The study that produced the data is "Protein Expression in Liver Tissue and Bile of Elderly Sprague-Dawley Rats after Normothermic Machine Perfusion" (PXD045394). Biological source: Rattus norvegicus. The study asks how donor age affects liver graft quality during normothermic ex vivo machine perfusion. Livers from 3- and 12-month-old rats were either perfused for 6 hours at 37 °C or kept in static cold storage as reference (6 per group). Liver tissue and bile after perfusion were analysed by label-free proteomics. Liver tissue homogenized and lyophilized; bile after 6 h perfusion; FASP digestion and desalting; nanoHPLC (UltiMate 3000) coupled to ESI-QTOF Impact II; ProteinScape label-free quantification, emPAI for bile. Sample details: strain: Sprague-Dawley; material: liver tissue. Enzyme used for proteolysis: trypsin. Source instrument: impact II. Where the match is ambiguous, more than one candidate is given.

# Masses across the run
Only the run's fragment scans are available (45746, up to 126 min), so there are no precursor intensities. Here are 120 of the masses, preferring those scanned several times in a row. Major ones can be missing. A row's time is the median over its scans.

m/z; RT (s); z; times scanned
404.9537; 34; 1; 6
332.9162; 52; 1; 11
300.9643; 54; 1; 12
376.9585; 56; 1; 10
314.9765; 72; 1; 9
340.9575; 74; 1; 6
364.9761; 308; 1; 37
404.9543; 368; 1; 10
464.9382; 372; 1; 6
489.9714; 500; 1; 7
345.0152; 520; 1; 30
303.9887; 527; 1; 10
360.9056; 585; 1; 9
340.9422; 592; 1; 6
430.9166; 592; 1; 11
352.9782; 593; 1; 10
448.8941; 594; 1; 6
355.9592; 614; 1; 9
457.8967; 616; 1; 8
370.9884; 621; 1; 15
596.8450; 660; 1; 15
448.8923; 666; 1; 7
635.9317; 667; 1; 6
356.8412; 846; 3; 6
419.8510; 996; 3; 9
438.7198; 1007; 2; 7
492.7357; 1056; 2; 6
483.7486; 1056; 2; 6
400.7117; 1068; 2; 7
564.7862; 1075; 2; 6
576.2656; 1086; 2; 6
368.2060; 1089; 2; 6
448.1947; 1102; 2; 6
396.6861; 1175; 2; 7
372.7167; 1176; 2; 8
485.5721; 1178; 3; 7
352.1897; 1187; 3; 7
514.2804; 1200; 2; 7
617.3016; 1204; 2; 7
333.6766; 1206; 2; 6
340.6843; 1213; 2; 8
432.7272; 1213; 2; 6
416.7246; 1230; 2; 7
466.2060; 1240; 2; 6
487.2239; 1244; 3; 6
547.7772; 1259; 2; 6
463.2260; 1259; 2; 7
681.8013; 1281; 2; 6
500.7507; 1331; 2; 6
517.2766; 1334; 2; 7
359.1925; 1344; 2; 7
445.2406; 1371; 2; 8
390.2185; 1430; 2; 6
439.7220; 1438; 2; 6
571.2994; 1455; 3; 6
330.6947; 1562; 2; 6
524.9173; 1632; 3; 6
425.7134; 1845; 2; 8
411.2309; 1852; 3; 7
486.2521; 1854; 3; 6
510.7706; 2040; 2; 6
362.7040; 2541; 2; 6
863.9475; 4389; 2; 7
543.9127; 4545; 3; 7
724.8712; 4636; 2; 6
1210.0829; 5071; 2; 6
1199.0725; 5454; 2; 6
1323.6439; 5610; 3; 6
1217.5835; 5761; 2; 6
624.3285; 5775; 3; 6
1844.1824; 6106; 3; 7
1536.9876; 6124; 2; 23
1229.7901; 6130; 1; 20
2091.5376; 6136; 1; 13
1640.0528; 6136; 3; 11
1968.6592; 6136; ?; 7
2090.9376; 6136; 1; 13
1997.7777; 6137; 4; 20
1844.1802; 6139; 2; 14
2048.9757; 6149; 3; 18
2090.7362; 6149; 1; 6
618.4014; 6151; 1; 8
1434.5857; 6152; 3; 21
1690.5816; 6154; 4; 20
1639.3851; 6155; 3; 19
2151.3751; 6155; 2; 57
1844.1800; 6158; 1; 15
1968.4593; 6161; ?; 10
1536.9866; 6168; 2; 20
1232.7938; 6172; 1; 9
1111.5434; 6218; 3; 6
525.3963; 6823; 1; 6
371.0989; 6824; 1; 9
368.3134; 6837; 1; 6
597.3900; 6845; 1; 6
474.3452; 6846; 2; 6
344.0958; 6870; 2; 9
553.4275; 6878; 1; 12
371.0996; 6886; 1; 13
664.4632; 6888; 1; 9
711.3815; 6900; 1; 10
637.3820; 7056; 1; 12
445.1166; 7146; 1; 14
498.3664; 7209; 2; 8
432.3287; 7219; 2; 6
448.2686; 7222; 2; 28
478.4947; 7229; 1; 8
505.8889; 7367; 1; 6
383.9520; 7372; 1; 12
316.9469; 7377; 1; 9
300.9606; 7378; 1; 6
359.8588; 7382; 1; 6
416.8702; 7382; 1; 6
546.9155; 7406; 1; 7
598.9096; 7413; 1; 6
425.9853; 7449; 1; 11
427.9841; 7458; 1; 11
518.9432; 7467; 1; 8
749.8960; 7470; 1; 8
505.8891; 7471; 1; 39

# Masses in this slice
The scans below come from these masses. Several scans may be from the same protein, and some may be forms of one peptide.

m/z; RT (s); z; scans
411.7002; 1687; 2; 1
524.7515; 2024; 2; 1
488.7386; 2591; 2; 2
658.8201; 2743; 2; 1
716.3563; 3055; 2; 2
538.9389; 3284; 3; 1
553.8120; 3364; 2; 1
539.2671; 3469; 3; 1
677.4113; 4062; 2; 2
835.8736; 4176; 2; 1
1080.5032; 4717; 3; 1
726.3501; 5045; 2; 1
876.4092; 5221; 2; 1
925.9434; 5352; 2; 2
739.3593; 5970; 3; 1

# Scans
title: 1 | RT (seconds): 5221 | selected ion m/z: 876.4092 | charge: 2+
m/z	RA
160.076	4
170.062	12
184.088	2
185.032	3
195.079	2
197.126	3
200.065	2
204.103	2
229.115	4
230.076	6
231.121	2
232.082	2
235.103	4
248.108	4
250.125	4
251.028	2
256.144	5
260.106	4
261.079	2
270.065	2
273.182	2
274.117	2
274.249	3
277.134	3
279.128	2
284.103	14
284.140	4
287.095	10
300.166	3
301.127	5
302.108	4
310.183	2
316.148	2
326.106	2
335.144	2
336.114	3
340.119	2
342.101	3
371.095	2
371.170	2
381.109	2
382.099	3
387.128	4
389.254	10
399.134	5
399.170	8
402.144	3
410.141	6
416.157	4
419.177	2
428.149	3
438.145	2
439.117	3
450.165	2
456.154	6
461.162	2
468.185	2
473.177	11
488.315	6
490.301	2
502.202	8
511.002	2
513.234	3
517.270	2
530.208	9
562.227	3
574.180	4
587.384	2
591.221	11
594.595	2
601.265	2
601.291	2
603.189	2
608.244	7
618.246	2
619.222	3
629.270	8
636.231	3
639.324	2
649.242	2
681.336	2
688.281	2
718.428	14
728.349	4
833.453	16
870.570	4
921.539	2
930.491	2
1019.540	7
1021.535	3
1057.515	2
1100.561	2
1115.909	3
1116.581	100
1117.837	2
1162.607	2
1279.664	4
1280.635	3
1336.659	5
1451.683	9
Leading candidate: WNDGYPWDMVVITR (99%)
Source protein: Flavin-containing monooxygenase 3 (Fmo3, Q9EQ76)
Assignments: internal-ND = 230.076, internal-PW-CO = 256.144, b2-NH3 = 284.103, internal-PW = 284.140, internal-NDG = 287.095, b2 = 301.127, y3 = 389.254, b3-NH3 = 399.134, b3 = 416.157, b4-NH3 = 456.154, b4 = 473.177, y4 = 488.315, internal-PWDM = 530.208, internal-YPWD = 562.227, y5 = 587.384, a5 = 608.244, b5-NH3 = 619.222, internal-PWDMV = 629.270, b5 = 636.231, y6 = 718.428, y7 = 833.453, y8 = 1019.540, y9 = 1116.581, y10 = 1279.664, y11 = 1336.659, y12 = 1451.683

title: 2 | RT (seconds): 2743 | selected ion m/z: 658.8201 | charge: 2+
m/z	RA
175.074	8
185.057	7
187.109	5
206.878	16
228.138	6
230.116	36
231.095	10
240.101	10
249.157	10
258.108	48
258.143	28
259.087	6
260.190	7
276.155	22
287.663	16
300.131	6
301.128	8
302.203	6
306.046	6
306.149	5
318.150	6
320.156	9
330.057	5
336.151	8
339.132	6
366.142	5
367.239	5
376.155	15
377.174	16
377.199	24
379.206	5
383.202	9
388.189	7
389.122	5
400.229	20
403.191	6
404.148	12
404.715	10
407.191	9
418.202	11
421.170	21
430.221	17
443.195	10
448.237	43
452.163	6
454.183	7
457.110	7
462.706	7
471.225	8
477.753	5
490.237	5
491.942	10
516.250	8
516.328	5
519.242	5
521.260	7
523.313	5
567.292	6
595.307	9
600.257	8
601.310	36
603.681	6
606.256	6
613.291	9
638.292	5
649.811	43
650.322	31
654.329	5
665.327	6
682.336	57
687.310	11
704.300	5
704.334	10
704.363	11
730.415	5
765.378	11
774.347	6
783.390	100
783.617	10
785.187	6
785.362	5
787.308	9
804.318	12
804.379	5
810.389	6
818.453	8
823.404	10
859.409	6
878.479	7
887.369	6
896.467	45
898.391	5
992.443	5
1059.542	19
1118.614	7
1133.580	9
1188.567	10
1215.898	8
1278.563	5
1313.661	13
Leading candidate: QEYITSFATEK (99%)
Source protein: Flavin-containing monooxygenase 3 (Fmo3, Q9EQ76)
Assignments: a2 = 230.116, internal-TE = 231.095, b2-H2O = 240.101, b2 = 258.108, y2-H2O = 258.143, y2 = 276.155, y3 = 377.199, b3-NH3 = 404.148, internal-TSFA = 407.191, b3 = 421.170, y4 = 448.237, b4-H2O = 516.250, y9-H2O^2+ = 521.260, y5 = 595.307, prec-H2O^2+ = 649.811, prec-NH3^2+ = 650.322, y6-NH3 = 665.327, y6 = 682.336, b6-H2O = 704.334, y7-H2O = 765.378, y7 = 783.390, y8-H2O = 878.479, y8 = 896.467, y9 = 1059.542, y10 = 1188.567

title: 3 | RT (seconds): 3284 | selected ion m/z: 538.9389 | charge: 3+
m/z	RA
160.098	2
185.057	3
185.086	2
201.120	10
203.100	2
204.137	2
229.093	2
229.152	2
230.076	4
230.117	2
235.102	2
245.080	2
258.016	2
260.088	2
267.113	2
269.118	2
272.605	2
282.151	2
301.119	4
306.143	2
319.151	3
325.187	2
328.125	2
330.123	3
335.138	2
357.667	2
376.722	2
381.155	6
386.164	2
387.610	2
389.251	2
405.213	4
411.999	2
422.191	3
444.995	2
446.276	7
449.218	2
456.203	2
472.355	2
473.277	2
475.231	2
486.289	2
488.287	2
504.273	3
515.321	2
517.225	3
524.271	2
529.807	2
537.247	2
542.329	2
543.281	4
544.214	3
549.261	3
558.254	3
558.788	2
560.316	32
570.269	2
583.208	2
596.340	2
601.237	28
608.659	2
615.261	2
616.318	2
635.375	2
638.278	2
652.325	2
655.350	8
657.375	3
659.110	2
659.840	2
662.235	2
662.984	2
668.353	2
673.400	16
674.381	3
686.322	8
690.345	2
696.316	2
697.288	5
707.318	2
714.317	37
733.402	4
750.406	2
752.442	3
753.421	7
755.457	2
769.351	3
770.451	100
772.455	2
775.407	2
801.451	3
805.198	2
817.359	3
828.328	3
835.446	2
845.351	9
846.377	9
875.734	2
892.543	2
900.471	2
Leading candidate: HENYGLMPLNGTLR (99%)
Source protein: Flavin-containing monooxygenase 3 (Fmo3, Q9EQ76)
Assignments: b2 = 267.113, b5^2+ = 301.119, internal-PLN = 325.187, internal-NYG = 335.138, b6^2+ = 357.667, y7-H2O^2+ = 376.722, b3 = 381.155, y3 = 389.251, y4 = 446.276, y5-NH3 = 543.281, b4 = 544.214, y5 = 560.316, internal-PLNGTL = 596.340, b5 = 601.237, y6 = 673.400, a6 = 686.322, b6-H2O = 696.316, b6-NH3 = 697.288, b6 = 714.317, y7-H2O = 752.442, y7-NH3 = 753.421, y7 = 770.451, b7-NH3 = 828.328, b7 = 845.351

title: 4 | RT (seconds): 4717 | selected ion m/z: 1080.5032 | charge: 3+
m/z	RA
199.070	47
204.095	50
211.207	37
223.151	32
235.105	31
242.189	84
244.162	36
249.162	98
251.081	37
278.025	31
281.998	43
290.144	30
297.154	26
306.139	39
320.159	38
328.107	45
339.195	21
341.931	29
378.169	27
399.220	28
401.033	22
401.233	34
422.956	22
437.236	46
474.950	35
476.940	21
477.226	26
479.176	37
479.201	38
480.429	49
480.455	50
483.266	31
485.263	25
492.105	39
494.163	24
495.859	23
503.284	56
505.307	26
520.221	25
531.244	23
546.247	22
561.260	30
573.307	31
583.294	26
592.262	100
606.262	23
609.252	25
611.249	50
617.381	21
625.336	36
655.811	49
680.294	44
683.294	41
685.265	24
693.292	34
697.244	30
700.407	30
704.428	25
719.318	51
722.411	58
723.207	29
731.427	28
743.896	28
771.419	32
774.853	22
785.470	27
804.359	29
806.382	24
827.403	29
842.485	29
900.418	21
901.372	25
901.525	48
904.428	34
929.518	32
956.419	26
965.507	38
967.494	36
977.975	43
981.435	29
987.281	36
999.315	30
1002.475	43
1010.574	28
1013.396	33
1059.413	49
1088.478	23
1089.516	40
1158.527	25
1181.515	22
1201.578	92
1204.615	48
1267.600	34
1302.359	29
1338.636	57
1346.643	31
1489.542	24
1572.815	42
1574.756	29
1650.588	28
Leading candidate: IYAEDPDNNFMPGAGPLVHLSTPPPDMSTR (60%)
Source protein: Methylcrotonoyl-CoA carboxylase subunit alpha, mitochondrial (Mccc1, Q5I0C3), if the peptide is right
Assignments: a2 = 249.162, b4 = 477.226, b5 = 592.262, y5 = 609.252, y8 = 900.418, y19^2+ = 965.507, y10 = 1088.478, y11 = 1201.578, b24^2+ = 1267.600, y12 = 1338.636

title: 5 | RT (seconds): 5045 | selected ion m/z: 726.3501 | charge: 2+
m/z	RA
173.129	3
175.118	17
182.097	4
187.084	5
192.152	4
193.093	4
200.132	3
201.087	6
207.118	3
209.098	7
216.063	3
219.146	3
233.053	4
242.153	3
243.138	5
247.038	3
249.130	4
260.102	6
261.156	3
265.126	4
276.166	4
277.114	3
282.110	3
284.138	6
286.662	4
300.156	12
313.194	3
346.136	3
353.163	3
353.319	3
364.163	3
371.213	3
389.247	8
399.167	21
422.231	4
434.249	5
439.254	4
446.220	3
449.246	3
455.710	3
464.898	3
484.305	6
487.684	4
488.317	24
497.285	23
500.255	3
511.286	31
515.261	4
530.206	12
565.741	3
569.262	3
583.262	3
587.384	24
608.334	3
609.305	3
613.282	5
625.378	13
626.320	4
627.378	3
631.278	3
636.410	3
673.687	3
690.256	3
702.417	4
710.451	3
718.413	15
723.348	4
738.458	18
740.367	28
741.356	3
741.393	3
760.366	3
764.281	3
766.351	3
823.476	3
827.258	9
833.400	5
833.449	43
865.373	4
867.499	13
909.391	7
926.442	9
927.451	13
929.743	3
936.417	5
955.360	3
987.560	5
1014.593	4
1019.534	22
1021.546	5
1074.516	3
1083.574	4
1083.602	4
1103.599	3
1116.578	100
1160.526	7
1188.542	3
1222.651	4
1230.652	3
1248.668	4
Relative to scan 1, the neutral mass is about 300.12 Da lighter. Recurring here: that scan's y3, y4, y5, y7, y8 and y9.
Leading candidate: DGYPWDMVVITR (99%)
Source protein: Flavin-containing monooxygenase 3 (Fmo3, Q9EQ76)
Assignments: y1 = 175.118, y2 = 276.166, y3 = 389.247, internal-PWD = 399.167, y4 = 488.317, internal-PWDM = 530.206, y5 = 587.384, y7 = 833.449, y8 = 1019.534, y9 = 1116.578

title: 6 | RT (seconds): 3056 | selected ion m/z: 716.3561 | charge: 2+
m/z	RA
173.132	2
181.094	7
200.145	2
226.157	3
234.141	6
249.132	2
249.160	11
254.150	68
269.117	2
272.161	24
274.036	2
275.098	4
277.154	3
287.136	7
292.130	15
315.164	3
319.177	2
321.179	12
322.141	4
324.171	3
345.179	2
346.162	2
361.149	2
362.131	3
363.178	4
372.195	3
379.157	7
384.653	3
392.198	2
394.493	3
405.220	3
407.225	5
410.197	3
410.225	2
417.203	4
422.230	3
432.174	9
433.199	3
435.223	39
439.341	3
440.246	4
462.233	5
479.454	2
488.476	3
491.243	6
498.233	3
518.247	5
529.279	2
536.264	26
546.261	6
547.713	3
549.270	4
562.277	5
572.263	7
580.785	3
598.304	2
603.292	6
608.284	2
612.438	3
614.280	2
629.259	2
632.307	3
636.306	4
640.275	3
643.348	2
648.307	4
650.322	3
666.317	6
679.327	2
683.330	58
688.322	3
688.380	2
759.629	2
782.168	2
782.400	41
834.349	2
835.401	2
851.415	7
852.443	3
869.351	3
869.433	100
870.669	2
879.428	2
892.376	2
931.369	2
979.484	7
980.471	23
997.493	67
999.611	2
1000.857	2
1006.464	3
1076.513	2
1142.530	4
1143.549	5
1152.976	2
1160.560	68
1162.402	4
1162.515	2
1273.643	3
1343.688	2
Leading candidate: ASIYQSVFTNSSK (99%)
Source protein: Flavin-containing monooxygenase 3 (Fmo3, Q9EQ76)
Assignments: y2 = 234.141, internal-IY-CO = 249.160, b3-H2O = 254.150, b3 = 272.161, internal-IY = 277.154, internal-YQ = 292.130, internal-QSV = 315.164, y3 = 321.179, a4 = 407.225, y4-H2O = 417.203, b4 = 435.223, internal-QSVF = 462.233, y5-H2O = 518.247, y5 = 536.264, b5-NH3 = 546.261, y10-NH3^2+ = 572.263, y10^2+ = 580.785, b6-H2O = 632.307, b6 = 650.322, y6-NH3 = 666.317, y6 = 683.330, y7 = 782.400, y8-H2O = 851.415, y8 = 869.433, b8-NH3 = 879.428, b9-H2O = 979.484, b9-NH3 = 980.471, b9 = 997.493, y10-H2O = 1142.530, y10-NH3 = 1143.549, y10 = 1160.560, y11 = 1273.643

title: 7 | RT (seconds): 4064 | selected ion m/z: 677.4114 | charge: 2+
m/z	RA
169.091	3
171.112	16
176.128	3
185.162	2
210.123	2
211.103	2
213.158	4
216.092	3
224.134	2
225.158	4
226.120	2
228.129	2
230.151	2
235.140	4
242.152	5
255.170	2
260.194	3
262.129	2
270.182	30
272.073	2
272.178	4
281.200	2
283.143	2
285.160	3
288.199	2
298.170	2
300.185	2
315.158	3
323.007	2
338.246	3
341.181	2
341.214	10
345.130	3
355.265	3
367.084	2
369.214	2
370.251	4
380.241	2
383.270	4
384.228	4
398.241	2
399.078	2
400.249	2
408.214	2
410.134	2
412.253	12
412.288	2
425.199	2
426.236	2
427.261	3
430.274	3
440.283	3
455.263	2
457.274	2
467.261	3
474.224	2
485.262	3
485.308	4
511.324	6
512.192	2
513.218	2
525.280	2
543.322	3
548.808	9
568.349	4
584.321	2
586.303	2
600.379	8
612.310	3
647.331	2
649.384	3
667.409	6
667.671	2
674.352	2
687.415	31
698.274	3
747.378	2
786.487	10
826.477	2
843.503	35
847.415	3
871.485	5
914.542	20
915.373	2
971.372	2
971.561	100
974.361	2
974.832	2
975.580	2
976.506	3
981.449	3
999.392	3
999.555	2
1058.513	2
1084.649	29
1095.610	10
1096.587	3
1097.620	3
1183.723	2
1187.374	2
Leading candidate: VAVIGAGVSGLAAIR (99%)
Source protein: Flavin-containing monooxygenase 3 (Fmo3, Q9EQ76)
Assignments: b2 = 171.112, internal-VI = 213.158, internal-IGA = 242.152, b3 = 270.182, y2 = 288.199, b4 = 383.270, y4 = 430.274, b5 = 440.283, b6 = 511.324, b7 = 568.349, y6 = 600.379, b8 = 667.409, y7 = 687.415, y8 = 786.487, y9-NH3 = 826.477, y9 = 843.503, y10 = 914.542, y11 = 971.561, y12 = 1084.649, y13 = 1183.723

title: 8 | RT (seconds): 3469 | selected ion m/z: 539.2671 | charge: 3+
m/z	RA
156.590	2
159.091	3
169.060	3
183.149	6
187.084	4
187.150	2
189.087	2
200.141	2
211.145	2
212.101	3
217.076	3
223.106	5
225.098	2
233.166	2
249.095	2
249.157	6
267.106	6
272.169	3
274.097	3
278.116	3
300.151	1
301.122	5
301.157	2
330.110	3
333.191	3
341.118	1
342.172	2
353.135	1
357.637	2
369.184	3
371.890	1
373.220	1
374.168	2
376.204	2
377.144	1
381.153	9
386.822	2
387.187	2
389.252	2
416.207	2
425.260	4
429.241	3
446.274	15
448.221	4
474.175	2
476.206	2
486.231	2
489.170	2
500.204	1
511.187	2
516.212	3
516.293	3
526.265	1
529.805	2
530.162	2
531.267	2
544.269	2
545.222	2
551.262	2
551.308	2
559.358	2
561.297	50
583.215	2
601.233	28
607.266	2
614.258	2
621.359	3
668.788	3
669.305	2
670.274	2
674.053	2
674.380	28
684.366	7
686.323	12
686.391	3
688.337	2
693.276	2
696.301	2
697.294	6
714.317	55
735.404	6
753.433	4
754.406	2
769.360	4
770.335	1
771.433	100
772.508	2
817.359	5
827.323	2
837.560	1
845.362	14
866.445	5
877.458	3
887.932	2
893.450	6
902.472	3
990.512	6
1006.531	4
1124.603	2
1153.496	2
Against scan 3, this peptide measures about 0.98 Da heavier. Recurring here: scan 3's b2, b3, b5, b5^2+, b6, b7, y3 and y4. Moved by the same mass: scan 3's y5 to 561.297, y6 to 674.380, y7 to 771.433.
Leading candidate: HENYGLMPLN[Deamidated]GTLR (99%)
Source protein: Flavin-containing monooxygenase 3 (Fmo3, Q9EQ76)
Assignments: internal-PL-CO = 183.149, internal-PL = 211.145, b2-H2O = 249.095, b2 = 267.106, b5^2+ = 301.122, b3 = 381.153, internal-LN[Deamidated]GT = 387.187, y3 = 389.252, y4-NH3 = 429.241, y4 = 446.274, y5-NH3 = 544.269, y5 = 561.297, b5-H2O = 583.215, b5 = 601.233, y6 = 674.380, a6 = 686.323, b6-H2O = 696.301, b6-NH3 = 697.294, b6 = 714.317, y7-H2O = 753.433, y7-NH3 = 754.406, y7 = 771.433, a7 = 817.359, b7 = 845.362, y8 = 902.472, b10-NH3 = 1153.496

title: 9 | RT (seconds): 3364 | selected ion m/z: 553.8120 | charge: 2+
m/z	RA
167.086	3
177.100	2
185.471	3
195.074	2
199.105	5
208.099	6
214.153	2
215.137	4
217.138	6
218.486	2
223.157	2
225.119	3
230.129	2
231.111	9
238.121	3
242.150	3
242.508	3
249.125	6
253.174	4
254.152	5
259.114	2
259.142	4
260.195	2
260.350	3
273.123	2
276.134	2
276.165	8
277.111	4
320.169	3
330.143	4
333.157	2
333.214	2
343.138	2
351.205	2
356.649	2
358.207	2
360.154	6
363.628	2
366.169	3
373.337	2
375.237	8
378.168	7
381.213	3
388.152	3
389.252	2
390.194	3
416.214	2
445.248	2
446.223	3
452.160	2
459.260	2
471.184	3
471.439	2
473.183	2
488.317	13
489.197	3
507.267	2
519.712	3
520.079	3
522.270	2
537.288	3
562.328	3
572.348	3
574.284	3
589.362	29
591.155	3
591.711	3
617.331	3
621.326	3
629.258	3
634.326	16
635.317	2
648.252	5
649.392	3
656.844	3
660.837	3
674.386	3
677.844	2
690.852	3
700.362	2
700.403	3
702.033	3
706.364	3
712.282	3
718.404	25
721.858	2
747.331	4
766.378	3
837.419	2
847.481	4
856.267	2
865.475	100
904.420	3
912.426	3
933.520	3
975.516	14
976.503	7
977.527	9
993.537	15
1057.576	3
Leading candidate: IQFETLVTR (99%)
Source protein: Flavin-containing monooxygenase 3 (Fmo3, Q9EQ76)
Assignments: a2 = 214.153, internal-TL = 215.137, b2-NH3 = 225.119, b2 = 242.150, y2-NH3 = 259.142, internal-QF = 276.134, y2 = 276.165, y3-NH3 = 358.207, internal-FET-H2O = 360.154, y3 = 375.237, internal-FET = 378.168, y4 = 488.317, y5-NH3 = 572.348, y5 = 589.362, y6-H2O = 700.403, y6 = 718.404, y7-H2O = 847.481, y7 = 865.475, y8-H2O = 975.516, y8-NH3 = 976.503, y8 = 993.537

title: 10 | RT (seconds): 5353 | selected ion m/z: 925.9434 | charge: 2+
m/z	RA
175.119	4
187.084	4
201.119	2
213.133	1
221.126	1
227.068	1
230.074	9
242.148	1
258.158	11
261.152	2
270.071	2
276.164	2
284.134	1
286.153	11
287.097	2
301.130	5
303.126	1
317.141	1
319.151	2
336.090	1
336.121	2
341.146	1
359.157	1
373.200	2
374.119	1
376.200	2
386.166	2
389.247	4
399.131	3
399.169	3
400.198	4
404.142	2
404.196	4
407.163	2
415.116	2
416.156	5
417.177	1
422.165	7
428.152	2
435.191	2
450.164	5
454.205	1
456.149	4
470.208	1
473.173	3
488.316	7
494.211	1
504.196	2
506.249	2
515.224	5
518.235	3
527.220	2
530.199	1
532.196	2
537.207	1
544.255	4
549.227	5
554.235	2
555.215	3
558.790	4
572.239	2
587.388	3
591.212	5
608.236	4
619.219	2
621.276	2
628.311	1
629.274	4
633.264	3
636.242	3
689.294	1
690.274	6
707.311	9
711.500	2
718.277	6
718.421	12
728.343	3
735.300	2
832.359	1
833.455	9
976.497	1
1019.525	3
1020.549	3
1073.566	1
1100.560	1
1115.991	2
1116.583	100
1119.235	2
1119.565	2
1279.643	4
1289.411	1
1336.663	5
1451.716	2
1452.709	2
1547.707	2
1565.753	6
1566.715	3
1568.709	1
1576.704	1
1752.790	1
Against scan 1, the neutral mass is about 99.07 Da heavier. Recurring here: that scan's y4, y5, y6, y7, y8, y9, y10 and y11. Moved by the same mass: that scan's b2 to 400.198 (b3 here), b3 to 515.224 (b4 here), b4 to 572.239 (b5 here), b5 to 735.300 (b6 here).
Leading candidate: VWNDGYPWDMVVITR (99%)
Source protein: Flavin-containing monooxygenase 3 (Fmo3, Q9EQ76)
Assignments: y1 = 175.119, internal-ND = 230.074, a2 = 258.158, y2 = 276.164, b2 = 286.153, internal-NDG = 287.097, internal-WN = 301.130, y3 = 389.247, b3 = 400.198, internal-WND = 416.156, internal-WNDG = 473.173, y4 = 488.316, b4 = 515.224, b5-H2O = 554.235, b5-NH3 = 555.215, y9^2+ = 558.790, b5 = 572.239, y5 = 587.388, internal-PWDMV = 629.274, a6 = 707.311, b6-NH3 = 718.277, y6 = 718.421, internal-PWDMVV = 728.343, b6 = 735.300, b7 = 832.359, y7 = 833.455, y8 = 1019.525, y9 = 1116.583, y10 = 1279.643, y11 = 1336.663, y12 = 1451.716, y12 13C = 1452.709, y13-H2O = 1547.707, y13 = 1565.753

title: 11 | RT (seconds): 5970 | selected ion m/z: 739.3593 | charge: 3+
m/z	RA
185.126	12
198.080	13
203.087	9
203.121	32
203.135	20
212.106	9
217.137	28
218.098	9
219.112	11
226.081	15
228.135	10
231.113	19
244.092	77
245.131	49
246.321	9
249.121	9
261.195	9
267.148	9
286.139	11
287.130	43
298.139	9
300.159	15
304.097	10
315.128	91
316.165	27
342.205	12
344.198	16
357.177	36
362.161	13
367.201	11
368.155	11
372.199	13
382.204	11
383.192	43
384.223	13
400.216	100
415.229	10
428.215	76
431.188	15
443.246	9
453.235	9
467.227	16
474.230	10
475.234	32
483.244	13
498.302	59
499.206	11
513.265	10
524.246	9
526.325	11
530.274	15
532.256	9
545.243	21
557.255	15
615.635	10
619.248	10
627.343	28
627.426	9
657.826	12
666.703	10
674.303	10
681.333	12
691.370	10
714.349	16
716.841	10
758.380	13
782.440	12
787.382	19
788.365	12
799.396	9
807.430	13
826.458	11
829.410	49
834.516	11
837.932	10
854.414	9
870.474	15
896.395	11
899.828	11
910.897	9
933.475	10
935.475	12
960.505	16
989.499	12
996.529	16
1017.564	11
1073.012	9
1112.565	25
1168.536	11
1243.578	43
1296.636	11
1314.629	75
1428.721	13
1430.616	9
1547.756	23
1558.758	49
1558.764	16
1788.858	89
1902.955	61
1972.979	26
Leading candidate: AGDALMVMIAMK[Biotin]MEHTIK (90%)
Source protein: Methylcrotonoyl-CoA carboxylase subunit alpha, mitochondrial (Mccc1, Q5I0C3)
Assignments: b3-H2O = 226.081, b3 = 244.092, b4 = 315.128, internal-ALM = 316.165, internal-LMV = 344.198, internal-GDAL = 357.177, internal-EHT = 368.155, a5 = 400.216, b5 = 428.215, y4 = 498.302, internal-AMK[Biotin] = 557.255, y5 = 627.343, y9^2+ = 657.826, y10^2+ = 714.349, y6 = 758.380, y12^2+ = 829.410, y17^2+ = 1073.012, y7 = 1112.565, y8 = 1243.578, y9-H2O = 1296.636, y9 = 1314.629, y11 = 1558.764, y13 = 1788.858, y15 = 1972.979

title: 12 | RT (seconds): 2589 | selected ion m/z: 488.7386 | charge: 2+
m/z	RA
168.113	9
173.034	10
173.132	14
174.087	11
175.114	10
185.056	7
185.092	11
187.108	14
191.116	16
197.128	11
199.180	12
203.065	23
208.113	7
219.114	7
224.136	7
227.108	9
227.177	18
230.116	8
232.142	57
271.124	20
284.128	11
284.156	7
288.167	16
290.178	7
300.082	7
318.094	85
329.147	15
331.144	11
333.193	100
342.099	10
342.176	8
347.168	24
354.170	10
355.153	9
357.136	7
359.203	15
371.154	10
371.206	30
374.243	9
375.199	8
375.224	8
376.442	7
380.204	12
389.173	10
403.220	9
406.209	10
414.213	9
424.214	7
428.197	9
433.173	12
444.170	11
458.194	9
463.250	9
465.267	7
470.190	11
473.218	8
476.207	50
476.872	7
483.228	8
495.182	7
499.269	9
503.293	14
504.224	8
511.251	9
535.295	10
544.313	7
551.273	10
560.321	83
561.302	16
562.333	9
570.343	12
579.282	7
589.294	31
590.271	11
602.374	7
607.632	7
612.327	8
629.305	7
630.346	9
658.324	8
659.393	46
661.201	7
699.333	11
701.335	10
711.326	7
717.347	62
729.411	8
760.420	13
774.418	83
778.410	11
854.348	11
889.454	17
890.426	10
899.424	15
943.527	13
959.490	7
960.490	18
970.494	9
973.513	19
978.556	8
Leading candidate: SDDVGGLWK (99%)
Source protein: Flavin-containing monooxygenase 3 (Fmo3, Q9EQ76)
Assignments: b2-H2O = 185.056, b2 = 203.065, b3-H2O = 300.082, b3 = 318.094, internal-DVGG = 329.147, y2 = 333.193, internal-GGLW = 414.213, y4 = 503.293, y5 = 560.321, y6 = 659.393, y7 = 774.418, y8 = 889.454

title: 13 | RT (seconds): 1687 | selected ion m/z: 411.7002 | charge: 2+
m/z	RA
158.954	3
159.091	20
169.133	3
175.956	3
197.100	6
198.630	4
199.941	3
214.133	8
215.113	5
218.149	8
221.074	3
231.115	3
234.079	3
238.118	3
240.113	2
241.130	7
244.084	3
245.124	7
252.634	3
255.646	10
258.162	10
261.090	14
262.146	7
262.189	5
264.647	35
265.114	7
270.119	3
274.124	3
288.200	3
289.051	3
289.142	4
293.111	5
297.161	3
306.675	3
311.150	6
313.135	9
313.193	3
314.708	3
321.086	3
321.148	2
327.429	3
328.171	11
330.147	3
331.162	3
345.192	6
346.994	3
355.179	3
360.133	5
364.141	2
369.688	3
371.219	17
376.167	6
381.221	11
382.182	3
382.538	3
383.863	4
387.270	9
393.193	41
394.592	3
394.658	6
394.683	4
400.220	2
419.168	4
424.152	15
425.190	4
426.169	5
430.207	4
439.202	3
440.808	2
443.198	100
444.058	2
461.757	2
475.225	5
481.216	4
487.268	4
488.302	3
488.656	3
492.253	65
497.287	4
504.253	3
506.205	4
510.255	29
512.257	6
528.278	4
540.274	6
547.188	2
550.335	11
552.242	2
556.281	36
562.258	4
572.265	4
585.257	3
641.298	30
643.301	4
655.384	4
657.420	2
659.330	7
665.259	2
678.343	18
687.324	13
Leading candidate: GSWVMSR (95%)
Source protein: Flavin-containing monooxygenase 3 (Fmo3, Q9EQ76)
Assignments: immonium W = 159.091, y4-NH3^2+ = 238.118, y2-NH3 = 245.124, y2 = 262.146, b3-H2O = 313.135, y5-NH3^2+ = 331.162, y3-NH3 = 376.167, y3 = 393.193, b4 = 430.207, y4-NH3 = 475.225, y4 = 492.253, y5 = 678.343

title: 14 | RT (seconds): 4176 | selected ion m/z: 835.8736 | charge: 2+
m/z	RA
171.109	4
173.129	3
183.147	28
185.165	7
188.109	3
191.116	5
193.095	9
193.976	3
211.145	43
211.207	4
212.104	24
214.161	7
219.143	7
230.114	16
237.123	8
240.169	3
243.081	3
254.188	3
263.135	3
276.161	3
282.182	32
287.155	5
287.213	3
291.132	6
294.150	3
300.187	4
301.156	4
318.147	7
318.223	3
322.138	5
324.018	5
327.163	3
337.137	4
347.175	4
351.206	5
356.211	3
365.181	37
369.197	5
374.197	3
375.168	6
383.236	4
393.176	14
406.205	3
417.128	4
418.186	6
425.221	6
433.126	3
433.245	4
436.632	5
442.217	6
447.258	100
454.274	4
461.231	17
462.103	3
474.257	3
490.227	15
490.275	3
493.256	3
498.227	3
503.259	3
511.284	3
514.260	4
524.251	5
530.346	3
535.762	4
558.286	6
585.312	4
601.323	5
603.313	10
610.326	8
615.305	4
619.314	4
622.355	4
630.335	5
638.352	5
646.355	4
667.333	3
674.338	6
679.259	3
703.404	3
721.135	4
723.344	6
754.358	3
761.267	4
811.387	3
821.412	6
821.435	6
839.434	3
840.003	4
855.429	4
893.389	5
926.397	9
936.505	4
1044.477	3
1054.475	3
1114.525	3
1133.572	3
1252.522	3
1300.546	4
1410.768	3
Leading candidate: no confident match

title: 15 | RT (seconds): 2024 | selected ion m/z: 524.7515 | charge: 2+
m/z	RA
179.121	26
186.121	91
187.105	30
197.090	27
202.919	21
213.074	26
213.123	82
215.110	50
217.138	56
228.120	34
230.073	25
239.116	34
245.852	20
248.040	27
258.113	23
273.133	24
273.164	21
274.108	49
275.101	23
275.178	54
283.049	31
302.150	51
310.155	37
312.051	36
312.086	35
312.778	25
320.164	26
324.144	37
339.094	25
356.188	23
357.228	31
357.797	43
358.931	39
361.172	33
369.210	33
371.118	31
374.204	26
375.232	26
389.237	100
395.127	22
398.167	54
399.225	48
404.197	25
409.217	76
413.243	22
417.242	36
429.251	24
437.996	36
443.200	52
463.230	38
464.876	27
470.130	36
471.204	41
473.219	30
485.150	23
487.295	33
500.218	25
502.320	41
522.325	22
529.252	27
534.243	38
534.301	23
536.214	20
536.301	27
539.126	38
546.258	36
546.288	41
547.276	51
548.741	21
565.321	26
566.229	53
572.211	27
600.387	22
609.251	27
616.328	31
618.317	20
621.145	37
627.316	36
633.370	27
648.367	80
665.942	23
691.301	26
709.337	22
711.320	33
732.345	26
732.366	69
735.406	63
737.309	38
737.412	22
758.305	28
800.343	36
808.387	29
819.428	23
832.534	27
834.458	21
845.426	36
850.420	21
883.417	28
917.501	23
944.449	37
Leading candidate: NDDAMLIEK (40%)
Source protein: Methylcrotonoyl-CoA carboxylase subunit alpha, mitochondrial (Mccc1, Q5I0C3), if the peptide is right
Assignments: b2 = 230.073, y3 = 389.237, y4 = 502.320, y5-NH3 = 616.328, y5 = 633.370, y7 = 819.428

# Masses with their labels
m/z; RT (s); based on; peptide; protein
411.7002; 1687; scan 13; GSWVMSR; Fmo3
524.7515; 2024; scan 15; NDDAMLIEK (only a guess); Mccc1, if the peptide is right
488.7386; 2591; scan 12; SDDVGGLWK; Fmo3
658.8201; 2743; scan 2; QEYITSFATEK; Fmo3
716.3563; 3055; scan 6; ASIYQSVFTNSSK; Fmo3
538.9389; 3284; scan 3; HENYGLMPLNGTLR; Fmo3
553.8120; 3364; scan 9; IQFETLVTR; Fmo3
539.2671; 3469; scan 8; HENYGLMPLN[Deamidated]GTLR; Fmo3
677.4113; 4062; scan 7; VAVIGAGVSGLAAIR; Fmo3
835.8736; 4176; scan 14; not assigned; -
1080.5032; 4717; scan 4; IYAEDPDNNFMPGAGPLVHLSTPPPDMSTR (uncertain); Mccc1, if the peptide is right
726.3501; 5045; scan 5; DGYPWDMVVITR; Fmo3
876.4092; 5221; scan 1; WNDGYPWDMVVITR; Fmo3
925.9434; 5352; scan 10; VWNDGYPWDMVVITR; Fmo3
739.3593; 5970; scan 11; AGDALMVMIAMK[Biotin]MEHTIK; Mccc1

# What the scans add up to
- Scans 1, 2, 3, 5, 6, 7, 8, 9, 10, 12 and 13: 10 peptides of Flavin-containing monooxygenase 3 (Fmo3, Q9EQ76). These scans cover residues 5-19, 34-42, 52-64, 88-98, 104-112, 217-238 and 266-279 of its 531 residues.